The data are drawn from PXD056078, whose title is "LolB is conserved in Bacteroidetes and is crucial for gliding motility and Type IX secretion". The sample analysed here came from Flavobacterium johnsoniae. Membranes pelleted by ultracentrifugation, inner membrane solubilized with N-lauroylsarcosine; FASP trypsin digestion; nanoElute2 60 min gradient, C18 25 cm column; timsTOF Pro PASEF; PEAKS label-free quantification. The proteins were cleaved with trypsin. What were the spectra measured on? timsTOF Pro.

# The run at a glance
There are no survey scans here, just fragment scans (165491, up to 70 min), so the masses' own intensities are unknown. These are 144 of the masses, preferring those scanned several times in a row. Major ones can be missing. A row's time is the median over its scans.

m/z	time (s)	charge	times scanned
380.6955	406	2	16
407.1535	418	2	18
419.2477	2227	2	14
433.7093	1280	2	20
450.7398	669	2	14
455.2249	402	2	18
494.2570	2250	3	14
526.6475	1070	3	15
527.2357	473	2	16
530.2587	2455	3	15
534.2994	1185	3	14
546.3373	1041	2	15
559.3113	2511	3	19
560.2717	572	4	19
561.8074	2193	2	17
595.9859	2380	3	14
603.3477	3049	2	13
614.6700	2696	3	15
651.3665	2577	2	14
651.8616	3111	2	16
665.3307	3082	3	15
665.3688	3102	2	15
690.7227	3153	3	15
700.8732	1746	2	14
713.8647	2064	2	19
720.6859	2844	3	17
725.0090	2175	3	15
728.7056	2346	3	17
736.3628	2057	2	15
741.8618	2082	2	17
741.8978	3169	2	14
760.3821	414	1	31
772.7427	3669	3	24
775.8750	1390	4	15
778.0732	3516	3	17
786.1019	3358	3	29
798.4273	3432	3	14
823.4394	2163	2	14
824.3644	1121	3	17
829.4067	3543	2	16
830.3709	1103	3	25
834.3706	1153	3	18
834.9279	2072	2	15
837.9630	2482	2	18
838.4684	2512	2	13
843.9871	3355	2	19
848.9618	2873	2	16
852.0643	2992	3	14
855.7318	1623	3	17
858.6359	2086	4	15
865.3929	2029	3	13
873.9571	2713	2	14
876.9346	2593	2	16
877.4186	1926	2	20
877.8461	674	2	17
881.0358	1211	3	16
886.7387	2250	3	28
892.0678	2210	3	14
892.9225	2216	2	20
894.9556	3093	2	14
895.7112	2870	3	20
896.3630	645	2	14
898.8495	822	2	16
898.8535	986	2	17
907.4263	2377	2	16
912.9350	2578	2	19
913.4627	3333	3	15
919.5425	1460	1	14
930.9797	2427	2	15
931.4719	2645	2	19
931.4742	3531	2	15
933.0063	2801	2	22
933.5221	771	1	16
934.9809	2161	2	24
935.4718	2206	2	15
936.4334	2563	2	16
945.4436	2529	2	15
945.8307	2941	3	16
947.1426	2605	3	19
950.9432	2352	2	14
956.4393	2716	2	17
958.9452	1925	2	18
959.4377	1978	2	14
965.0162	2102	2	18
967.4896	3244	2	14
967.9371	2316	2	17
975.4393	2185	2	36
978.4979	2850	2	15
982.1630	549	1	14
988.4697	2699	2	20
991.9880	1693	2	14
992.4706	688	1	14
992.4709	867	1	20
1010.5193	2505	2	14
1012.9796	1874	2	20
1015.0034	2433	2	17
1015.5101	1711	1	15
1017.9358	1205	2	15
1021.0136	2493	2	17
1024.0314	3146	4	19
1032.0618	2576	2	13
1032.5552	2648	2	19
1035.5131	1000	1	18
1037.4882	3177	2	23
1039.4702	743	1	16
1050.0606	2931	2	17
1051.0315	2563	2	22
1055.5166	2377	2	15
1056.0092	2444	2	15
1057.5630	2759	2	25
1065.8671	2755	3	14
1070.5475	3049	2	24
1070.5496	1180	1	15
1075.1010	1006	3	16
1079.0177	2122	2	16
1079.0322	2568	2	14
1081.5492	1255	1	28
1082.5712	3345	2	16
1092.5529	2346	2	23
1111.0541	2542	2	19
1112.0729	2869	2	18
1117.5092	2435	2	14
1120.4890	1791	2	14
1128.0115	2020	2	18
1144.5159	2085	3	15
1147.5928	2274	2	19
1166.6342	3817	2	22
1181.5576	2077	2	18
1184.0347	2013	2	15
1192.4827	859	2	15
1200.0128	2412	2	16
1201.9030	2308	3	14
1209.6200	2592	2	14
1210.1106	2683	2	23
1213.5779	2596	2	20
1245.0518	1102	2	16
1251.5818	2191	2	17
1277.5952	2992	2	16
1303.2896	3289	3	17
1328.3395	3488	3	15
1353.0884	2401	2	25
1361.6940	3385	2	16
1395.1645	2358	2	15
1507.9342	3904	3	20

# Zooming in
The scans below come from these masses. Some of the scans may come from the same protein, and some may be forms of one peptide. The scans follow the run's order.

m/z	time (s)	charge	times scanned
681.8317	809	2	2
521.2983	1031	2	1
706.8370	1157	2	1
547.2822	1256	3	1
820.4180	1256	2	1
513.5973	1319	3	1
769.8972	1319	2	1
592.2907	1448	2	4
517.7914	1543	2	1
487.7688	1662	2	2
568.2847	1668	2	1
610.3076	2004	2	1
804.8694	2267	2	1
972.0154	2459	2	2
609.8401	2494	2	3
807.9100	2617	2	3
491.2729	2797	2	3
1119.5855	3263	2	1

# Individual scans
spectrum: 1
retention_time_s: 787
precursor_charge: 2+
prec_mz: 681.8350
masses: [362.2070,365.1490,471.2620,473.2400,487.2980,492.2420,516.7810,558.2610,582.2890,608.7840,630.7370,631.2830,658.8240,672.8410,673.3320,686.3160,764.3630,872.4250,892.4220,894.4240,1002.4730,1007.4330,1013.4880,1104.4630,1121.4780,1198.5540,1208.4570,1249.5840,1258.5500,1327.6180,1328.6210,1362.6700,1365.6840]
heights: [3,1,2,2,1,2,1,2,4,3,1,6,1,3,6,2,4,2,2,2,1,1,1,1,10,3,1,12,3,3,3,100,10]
Peak identities: 362.21 [y3 +NTK], 764.36 [y6 +SWE], 892.42 [y7 +Q], 1007.43 [y8 +D], 1121.48 [y9 +N], 1249.58 [y10 +K], 471.26 [b4], 872.43 [b7 +QSW], 558.26 [b9++ +EN], 608.78 [b10++ +T], 473.24 [y4-H2O], 1104.46 [y9-NH3], 582.29 [b5-NH3], 492.24 [b8-H2O++], 1198.55 [b10-H2O], 672.84 [prec-H2O++], 673.33 [prec-NH3++], 1362.67 [prec]
Likeliest peptide: LKNDQSWENTK - 0.99
From: Uncharacterized protein (Fjoh_3640, A5FDS1)

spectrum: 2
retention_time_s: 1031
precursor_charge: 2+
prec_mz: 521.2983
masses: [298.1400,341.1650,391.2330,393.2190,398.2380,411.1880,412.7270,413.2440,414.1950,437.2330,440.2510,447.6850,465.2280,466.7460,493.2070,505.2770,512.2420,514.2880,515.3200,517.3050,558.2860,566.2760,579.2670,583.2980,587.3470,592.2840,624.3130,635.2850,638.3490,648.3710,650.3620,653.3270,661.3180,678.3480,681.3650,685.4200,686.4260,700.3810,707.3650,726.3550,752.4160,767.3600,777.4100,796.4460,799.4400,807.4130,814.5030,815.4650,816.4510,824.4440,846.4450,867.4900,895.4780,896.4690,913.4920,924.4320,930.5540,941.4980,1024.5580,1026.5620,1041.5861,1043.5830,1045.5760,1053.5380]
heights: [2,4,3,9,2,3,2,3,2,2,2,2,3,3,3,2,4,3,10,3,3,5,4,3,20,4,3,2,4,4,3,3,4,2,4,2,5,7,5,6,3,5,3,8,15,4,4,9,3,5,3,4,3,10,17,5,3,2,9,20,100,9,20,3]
Peak identities: none made
Likeliest peptide: unassigned

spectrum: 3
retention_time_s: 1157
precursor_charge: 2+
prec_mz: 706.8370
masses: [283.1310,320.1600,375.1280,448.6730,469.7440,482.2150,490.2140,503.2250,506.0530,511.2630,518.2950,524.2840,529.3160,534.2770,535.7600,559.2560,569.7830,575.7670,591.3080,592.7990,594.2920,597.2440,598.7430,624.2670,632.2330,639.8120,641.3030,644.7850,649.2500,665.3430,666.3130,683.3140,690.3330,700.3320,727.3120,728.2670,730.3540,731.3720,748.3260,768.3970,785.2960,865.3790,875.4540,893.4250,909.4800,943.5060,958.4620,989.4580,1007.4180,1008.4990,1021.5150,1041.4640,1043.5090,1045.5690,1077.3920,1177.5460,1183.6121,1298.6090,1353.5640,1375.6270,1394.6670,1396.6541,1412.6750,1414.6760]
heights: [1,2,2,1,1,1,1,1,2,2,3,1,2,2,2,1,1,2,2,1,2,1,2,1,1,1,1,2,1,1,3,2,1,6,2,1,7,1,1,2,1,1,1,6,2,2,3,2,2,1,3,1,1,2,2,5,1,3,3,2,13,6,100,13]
Peak identities: 730.35 [y6], 893.43 [y7 +Y], 1021.52 [y8 +K], 511.26 [y8++], 592.80 [y9++ +Y], 1298.61 [y10 +N], 683.31 [b5], 641.30 [y10-NH3++], 375.13 [b3-NH3], 503.23 [b4-NH3], 1007.42 [b8-NH3], 1412.68 [prec]
Likeliest peptide: NNYKYPDEELK - 0.90
From: Hypothetical lipoprotein (Fjoh_0008, A5FP15)

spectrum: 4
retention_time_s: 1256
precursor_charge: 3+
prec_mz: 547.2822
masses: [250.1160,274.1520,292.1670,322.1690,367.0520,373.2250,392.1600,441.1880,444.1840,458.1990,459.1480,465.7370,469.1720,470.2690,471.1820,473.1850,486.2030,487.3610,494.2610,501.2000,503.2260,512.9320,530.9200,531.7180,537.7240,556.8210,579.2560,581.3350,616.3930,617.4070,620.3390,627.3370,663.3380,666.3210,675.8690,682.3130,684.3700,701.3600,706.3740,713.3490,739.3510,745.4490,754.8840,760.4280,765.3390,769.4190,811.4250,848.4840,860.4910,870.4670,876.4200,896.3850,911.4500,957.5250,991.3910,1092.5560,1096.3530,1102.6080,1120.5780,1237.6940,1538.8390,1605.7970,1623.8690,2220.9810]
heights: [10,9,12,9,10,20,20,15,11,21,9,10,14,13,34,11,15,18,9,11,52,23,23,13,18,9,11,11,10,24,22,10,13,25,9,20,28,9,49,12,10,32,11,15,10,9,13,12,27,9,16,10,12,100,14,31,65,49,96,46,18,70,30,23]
Compared with scan 3, this peptide measures about 227.17 Da heavier. Moved by the same mass, divided by the ion's charge: scan 3's y6 to 957.53 (y8 here), y7 to 1120.58 (y9 here), y9++ to 706.37 (y11++ here).
Peak identities: 487.36 [y4], 616.39 [y5 +E], 745.45 [y6 +E], 373.23 [y6++], 957.53 [y8 +PD], 1120.58 [y9 +Y], 706.37 [y11++ +YK], 392.16 [b3 +NNY], 470.27 [y8-H2O++], 754.88 [y12-NH3++], 503.23 [b4-NH3]
Likeliest peptide: NNYKYPDEELKVK - 0.99
From: Hypothetical lipoprotein (Fjoh_0008, A5FP15)

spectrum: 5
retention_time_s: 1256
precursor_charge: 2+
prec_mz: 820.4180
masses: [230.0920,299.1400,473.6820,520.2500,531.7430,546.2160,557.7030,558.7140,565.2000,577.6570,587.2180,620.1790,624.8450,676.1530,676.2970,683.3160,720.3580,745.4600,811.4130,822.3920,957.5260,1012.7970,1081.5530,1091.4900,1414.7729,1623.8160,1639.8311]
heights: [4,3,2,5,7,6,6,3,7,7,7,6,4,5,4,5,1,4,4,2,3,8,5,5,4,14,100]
Against scan 3, this peptide measures about 227.16 Da heavier. The peaks in common include that scan's b5. Shifted by that mass, divided by the ion's charge: that scan's y6 to 957.53 (y8 here), y8++ to 624.85 (y10++ here).
Peak identities: 957.53 [y8], 624.85 [y10++ +KY], 520.25 [b4], 683.32 [b5 +Y], 811.41 [prec-H2O++], 1639.83 [prec]
Likeliest peptide: NNYKYPDEELKVK - 0.90
From: Hypothetical lipoprotein (Fjoh_0008, A5FP15)

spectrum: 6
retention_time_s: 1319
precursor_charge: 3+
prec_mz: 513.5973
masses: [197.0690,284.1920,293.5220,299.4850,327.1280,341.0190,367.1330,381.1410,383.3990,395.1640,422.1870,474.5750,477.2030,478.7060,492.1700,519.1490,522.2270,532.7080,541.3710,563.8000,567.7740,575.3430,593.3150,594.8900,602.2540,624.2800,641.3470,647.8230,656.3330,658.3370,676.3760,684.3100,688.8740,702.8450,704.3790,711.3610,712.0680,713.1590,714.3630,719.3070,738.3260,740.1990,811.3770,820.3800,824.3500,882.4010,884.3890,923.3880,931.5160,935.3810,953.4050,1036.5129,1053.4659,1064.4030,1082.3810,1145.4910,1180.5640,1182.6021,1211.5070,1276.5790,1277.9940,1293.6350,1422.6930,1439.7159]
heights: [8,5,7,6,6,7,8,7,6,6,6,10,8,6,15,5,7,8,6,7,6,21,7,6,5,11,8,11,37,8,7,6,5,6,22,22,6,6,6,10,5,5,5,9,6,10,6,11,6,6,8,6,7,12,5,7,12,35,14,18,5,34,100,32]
Peak identities: 575.34 [y5], 704.38 [y6 +E], 931.52 [y8 +NI], 1182.60 [y11 +GGH], 656.33 [y12++ +E], 1439.72 [y13 +Q], 1293.64 [y12-H2O], 647.82 [y12-NH3++], 1422.69 [y13-NH3], 711.36 [y13-H2O++]
Likeliest peptide: VQEGGHNIETDVIK - 0.90
From: Uncharacterized protein (Fjoh_3640, A5FDS1)

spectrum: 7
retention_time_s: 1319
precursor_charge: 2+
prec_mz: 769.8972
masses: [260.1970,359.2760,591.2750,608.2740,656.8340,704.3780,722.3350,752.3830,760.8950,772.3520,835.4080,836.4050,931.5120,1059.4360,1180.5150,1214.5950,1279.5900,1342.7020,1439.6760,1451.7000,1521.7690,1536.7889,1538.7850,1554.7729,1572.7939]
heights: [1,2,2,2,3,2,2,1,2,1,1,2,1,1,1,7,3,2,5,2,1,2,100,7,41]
Peak identities: 260.20 [y2 +IK], 704.38 [y6], 931.51 [y8 +NI], 608.27 [b6], 722.34 [b7 +N], 835.41 [b8 +I], 1180.52 [b11 +ETD], 1279.59 [b12 +V], 760.90 [prec-H2O++], 1538.79 [prec]
Likeliest peptide: VQEGGHNIETDVIK - 0.90
From: Uncharacterized protein (Fjoh_3640, A5FDS1)

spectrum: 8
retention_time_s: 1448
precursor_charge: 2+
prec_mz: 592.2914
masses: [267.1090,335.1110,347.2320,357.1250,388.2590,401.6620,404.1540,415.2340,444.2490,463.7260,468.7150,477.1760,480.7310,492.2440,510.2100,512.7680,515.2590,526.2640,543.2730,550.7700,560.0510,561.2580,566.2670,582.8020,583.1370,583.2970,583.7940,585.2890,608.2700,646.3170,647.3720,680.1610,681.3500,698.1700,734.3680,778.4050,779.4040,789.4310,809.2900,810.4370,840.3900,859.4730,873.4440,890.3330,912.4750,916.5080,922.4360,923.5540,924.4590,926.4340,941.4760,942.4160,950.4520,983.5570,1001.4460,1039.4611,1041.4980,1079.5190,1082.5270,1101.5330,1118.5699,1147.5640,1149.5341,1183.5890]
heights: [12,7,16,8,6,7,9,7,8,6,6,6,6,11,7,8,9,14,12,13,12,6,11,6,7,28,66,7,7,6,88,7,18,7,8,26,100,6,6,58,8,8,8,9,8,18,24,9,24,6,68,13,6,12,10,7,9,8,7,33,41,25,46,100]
Peak identities: none made
Likeliest peptide: none found

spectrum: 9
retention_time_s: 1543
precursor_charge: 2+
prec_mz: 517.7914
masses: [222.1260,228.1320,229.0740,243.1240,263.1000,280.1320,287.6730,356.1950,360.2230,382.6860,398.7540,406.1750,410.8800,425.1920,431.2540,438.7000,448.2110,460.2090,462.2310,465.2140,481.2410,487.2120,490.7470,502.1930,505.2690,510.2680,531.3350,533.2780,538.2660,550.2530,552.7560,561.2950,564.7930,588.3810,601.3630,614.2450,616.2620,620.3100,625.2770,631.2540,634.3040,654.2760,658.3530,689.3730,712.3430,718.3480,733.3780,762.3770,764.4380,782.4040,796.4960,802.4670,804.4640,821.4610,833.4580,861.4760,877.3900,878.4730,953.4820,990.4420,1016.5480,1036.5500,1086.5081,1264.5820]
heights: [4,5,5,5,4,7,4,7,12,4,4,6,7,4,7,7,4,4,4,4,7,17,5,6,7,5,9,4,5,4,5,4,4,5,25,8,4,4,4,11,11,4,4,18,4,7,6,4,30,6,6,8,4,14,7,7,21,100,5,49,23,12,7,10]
Peak identities: none made
Likeliest peptide: none found

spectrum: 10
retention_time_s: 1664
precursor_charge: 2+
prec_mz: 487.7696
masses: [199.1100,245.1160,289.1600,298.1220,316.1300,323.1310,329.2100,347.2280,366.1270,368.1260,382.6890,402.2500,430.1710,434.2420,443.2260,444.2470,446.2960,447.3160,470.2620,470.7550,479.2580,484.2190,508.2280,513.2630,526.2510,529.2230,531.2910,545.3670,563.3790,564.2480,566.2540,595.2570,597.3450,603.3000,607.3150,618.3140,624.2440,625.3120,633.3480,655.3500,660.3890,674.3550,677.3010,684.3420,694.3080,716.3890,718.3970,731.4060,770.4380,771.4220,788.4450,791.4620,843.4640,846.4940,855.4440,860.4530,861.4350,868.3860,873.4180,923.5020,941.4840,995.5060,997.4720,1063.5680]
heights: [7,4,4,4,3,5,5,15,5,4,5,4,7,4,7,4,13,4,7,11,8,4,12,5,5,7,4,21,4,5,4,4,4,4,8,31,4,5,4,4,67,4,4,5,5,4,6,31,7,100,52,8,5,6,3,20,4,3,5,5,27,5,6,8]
Peak identities: 347.23 [y3 +TVK], 446.30 [y4 +V], 545.37 [y5 +V], 660.39 [y6 +D], 788.45 [y7 +Q], 430.17 [b3 +WQD], 770.44 [y7-H2O], 771.42 [y7-NH3], 479.26 [prec-NH3++]
Likeliest peptide: WQDVVTVK - 0.99
From: Acyl-ACP thioesterase (Fjoh_3454, A5FE97)

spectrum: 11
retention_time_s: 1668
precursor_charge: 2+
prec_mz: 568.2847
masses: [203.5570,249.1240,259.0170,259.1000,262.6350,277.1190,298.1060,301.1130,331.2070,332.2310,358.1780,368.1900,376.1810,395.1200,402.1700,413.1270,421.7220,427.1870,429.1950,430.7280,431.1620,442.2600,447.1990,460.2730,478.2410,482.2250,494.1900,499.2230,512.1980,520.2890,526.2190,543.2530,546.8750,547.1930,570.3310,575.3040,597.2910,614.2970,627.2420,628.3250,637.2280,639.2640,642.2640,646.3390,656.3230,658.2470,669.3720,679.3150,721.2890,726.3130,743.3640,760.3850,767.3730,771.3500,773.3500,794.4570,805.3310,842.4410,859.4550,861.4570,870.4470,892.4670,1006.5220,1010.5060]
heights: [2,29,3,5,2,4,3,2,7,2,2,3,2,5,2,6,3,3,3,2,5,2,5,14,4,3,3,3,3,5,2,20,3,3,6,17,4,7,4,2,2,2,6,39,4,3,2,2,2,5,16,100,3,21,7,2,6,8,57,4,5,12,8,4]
Peak identities: 460.27 [y4], 575.30 [y5 +D], 646.34 [y6 +A], 760.39 [y7 +N], 859.46 [y8 +V], 1006.52 [y9 +F], 277.12 [b2 +EF], 376.18 [b3 +V], 805.33 [b7], 442.26 [y4-H2O], 628.33 [y6-H2O], 743.36 [y7-NH3], 842.44 [y8-NH3], 421.72 [y8-NH3++], 358.18 [b3-H2O], 543.25 [b5-H2O], 249.12 [a2], 301.11 [int(NAD)], 429.20 [int(ADEI)]
Likeliest peptide: EFVNADEIAK - 0.99
From: Uncharacterized protein (Fjoh_3640, A5FDS1)

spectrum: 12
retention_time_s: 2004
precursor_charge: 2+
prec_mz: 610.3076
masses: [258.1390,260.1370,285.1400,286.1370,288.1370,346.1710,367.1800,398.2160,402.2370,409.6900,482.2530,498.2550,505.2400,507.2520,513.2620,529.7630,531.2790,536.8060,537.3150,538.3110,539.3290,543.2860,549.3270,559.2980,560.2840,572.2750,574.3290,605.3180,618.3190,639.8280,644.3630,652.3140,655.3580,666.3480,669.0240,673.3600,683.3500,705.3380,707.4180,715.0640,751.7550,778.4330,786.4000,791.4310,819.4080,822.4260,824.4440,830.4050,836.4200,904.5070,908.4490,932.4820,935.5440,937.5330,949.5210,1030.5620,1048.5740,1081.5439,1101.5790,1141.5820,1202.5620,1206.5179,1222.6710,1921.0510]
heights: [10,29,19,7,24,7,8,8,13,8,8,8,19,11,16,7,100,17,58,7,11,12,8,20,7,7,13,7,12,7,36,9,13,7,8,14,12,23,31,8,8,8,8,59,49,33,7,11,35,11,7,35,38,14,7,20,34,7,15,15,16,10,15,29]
Peak identities: 505.24 [y4], 618.32 [y5 +L], 819.41 [y7 +NS], 932.48 [y8 +I], 288.14 [b2 +TW], 260.14 [a2]
Likeliest peptide: TWINSLENSR - 0.90
From: Acyl-ACP thioesterase (Fjoh_3454, A5FE97)

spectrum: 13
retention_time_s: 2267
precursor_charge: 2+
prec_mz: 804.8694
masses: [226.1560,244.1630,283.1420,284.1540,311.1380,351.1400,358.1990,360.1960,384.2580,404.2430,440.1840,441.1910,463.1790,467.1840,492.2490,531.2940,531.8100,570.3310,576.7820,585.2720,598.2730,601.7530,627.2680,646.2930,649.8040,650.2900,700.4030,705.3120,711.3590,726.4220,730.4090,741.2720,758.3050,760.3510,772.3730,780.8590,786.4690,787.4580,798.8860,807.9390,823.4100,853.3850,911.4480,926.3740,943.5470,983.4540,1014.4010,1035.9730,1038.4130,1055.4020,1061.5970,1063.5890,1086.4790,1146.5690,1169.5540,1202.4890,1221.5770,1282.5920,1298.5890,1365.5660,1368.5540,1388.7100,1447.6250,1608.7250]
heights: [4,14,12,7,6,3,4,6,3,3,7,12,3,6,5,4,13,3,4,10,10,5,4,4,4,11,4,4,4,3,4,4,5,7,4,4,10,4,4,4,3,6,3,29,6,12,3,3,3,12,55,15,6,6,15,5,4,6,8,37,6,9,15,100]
Peak identities: 244.16 [y2 +PK], 983.45 [y8], 1169.55 [y9 +W], 585.27 [y9++], 1298.59 [y10 +E], 649.80 [y10++], 311.14 [b2 +YF], 440.18 [b3 +E], 1014.40 [b7], 1365.57 [b10 +HVD], 226.16 [y2-H2O], 283.14 [a2], 1608.73 [prec]
Likeliest peptide: YFEWC(+57.02)LDHVDPK - 0.90
From: Acyl-ACP thioesterase (Fjoh_3454, A5FE97)

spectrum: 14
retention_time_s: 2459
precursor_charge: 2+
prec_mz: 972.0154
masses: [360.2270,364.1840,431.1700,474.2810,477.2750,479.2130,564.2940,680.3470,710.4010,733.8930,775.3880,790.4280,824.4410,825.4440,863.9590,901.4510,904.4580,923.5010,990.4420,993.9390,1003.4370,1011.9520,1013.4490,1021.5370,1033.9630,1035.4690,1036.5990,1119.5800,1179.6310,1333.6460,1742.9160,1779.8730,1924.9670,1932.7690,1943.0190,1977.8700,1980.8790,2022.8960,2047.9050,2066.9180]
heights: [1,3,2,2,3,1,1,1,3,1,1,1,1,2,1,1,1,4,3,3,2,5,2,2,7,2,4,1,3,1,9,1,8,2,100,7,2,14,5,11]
Peak identities: 360.23 [y3 +NVK], 710.40 [y6 +HVN], 824.44 [y7 +N], 923.50 [y8 +V], 1036.60 [y9 +I], 733.89 [y13++], 790.43 [y14++ +L], 1742.92 [y15 +Y], 364.18 [b3 +TVY], 477.28 [b4 +L], 564.29 [b5 +S], 1119.58 [b10], 1779.87 [b16-NH3]
Likeliest peptide: TVYLSDLDIVNHVNNVK - 0.99
From: Acyl-ACP thioesterase (Fjoh_3454, A5FE97)

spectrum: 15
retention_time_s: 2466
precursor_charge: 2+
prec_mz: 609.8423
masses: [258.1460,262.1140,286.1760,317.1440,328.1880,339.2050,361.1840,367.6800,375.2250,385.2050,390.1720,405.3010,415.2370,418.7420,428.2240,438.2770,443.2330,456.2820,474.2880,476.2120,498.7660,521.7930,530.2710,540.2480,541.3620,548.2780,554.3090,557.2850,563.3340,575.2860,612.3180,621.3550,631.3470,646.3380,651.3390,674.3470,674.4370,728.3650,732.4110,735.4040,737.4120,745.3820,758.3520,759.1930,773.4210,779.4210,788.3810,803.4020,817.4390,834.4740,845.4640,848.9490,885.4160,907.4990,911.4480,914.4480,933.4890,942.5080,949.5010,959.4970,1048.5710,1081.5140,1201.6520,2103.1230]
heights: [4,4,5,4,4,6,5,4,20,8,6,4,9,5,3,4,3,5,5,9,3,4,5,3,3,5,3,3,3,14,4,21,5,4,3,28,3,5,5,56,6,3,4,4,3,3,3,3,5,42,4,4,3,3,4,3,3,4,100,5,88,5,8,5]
Peak identities: 375.23 [y3 +VEK], 474.29 [y4 +V], 621.36 [y5 +F], 735.40 [y6 +N], 834.47 [y7 +V], 949.50 [y8 +D], 1048.57 [y9 +V], 385.21 [b4], 745.38 [b7 +VNF], 258.15 [y2-H2O], 456.28 [y4-H2O], 817.44 [y7-NH3], 728.37 [b7-NH3], 328.19 [int(IVD)], 476.21 [int(DVNF)]
Likeliest peptide: GIVDVNFVVEK - 0.99
From: Hypothetical lipoprotein (Fjoh_0008, A5FP15)

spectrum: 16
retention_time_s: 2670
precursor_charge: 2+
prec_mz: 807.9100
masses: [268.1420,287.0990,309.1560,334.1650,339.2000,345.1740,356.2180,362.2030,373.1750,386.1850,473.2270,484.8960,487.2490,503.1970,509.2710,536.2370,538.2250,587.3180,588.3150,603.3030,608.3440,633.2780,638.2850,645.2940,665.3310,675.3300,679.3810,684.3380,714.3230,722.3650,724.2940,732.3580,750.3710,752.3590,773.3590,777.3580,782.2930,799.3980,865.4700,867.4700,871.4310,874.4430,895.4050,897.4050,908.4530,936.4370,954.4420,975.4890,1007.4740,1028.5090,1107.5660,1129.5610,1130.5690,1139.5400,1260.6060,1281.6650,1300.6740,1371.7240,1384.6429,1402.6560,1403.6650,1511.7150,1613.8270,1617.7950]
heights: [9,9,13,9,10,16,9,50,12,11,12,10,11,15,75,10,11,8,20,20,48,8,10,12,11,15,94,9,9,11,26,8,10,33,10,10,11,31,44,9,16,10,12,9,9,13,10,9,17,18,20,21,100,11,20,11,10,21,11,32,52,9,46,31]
Peak identities: 362.20 [y3 +NTK], 509.27 [y4 +F], 608.34 [y5 +V], 679.38 [y6 +A], 865.47 [y7 +W], 1028.51 [y8 +Y], 1129.56 [y9 +T], 1402.66 [y12 +GSE], 750.37 [b7], 936.44 [b8 +W], 1007.47 [b9 +A], 345.17 [y3-NH3], 1384.64 [y12-H2O], 339.20 [b4-H2O], 732.36 [b7-H2O], 908.45 [a8], 799.40 [prec-NH3++], 1403.67 [y12 isotope]
Likeliest peptide: IVGSETYWAVFNTK - 0.99
From: Acyl-ACP thioesterase (Fjoh_3454, A5FE97)

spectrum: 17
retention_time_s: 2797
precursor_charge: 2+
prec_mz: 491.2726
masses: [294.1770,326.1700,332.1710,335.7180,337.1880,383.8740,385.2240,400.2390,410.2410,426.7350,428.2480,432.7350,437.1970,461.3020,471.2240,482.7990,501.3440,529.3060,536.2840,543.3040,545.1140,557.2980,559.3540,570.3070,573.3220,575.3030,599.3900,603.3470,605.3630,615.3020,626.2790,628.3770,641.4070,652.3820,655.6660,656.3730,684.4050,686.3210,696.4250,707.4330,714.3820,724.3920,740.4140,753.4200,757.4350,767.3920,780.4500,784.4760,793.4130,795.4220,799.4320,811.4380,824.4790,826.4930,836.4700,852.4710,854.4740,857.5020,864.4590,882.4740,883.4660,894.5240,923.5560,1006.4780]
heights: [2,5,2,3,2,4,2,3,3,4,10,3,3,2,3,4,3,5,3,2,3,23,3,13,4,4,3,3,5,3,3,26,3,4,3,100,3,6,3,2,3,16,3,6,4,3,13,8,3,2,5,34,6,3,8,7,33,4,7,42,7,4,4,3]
Peak identities: 557.30 [y5], 656.37 [y6 +V], 753.42 [y7 +P], 326.17 [b3 +DIP], 536.28 [int(PVNQP)]
Likeliest peptide: DIPVNQPAK - 0.85
From: Predicted nuclease, contains PIN domain, potential toxin-antitoxin system component (SAMN05444388_102540, A0A1M6WRU4)

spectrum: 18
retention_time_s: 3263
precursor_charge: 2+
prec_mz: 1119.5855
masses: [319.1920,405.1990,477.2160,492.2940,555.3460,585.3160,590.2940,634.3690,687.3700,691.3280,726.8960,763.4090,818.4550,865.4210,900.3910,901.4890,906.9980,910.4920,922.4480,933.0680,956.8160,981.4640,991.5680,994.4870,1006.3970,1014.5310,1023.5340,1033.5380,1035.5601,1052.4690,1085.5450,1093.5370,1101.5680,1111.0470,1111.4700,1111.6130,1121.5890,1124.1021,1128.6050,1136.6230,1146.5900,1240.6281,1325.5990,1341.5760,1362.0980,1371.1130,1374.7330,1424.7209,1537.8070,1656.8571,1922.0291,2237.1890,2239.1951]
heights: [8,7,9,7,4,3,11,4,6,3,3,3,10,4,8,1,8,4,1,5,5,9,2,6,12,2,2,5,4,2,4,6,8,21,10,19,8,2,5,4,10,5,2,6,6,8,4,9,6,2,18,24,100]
Peak identities: 319.19 [y3 +ATK], 634.37 [y6 +TTL], 763.41 [y7 +E], 910.49 [y8 +F], 1128.61 [y10 +FA], 865.42 [b8-NH3], 994.49 [b9-NH3], 1093.54 [b10-NH3], 1240.63 [b11-NH3], 1111.05 [prec-NH3++]
Likeliest peptide: INELLANNEVFAFETTLATK - 0.90
From: Uncharacterized protein (Fjoh_3640, A5FDS1)

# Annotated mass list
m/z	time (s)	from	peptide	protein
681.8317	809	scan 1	LKNDQSWENTK	Uncharacterized protein (A5FDS1)
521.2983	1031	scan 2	unknown	-
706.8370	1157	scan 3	NNYKYPDEELK	Hypothetical lipoprotein (A5FP15)
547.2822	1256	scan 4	NNYKYPDEELKVK	Hypothetical lipoprotein (A5FP15)
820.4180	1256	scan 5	NNYKYPDEELKVK	Hypothetical lipoprotein (A5FP15)
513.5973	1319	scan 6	VQEGGHNIETDVIK	Uncharacterized protein (A5FDS1)
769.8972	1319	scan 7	VQEGGHNIETDVIK	Uncharacterized protein (A5FDS1)
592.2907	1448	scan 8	unknown	-
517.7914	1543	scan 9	unknown	-
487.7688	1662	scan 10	WQDVVTVK	Acyl-ACP thioesterase (A5FE97)
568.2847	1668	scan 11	EFVNADEIAK	Uncharacterized protein (A5FDS1)
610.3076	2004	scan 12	TWINSLENSR	Acyl-ACP thioesterase (A5FE97)
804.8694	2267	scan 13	YFEWC(+57.02)LDHVDPK	Acyl-ACP thioesterase (A5FE97)
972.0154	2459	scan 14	TVYLSDLDIVNHVNNVK	Acyl-ACP thioesterase (A5FE97)
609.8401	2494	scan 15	GIVDVNFVVEK	Hypothetical lipoprotein (A5FP15)
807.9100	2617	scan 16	IVGSETYWAVFNTK	Acyl-ACP thioesterase (A5FE97)
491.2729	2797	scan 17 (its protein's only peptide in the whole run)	DIPVNQPAK	Predicted nuclease, contains PIN domain, potential toxin-antitoxin system component (A0A1M6WRU4) (rests on one peptide)
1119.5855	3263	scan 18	INELLANNEVFAFETTLATK	Uncharacterized protein (A5FDS1)

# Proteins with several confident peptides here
- Scans 1, 6, 7, 11 and 18: 4 peptides of Uncharacterized protein (Fjoh_3640, A5FDS1). These scans cover residues 32-41, 63-82, 119-132 and 186-196 of its 207 residues.
- Scans 3, 4, 5 and 15: 3 peptides of Hypothetical lipoprotein (Fjoh_0008, A5FP15). These scans cover residues 90-113 of its 172 residues.
- Scans 10, 12, 13, 14 and 16: 5 peptides of Acyl-ACP thioesterase (Fjoh_3454, A5FE97). These scans cover residues 77-94, 108-121 and 164-192 of its 248 residues.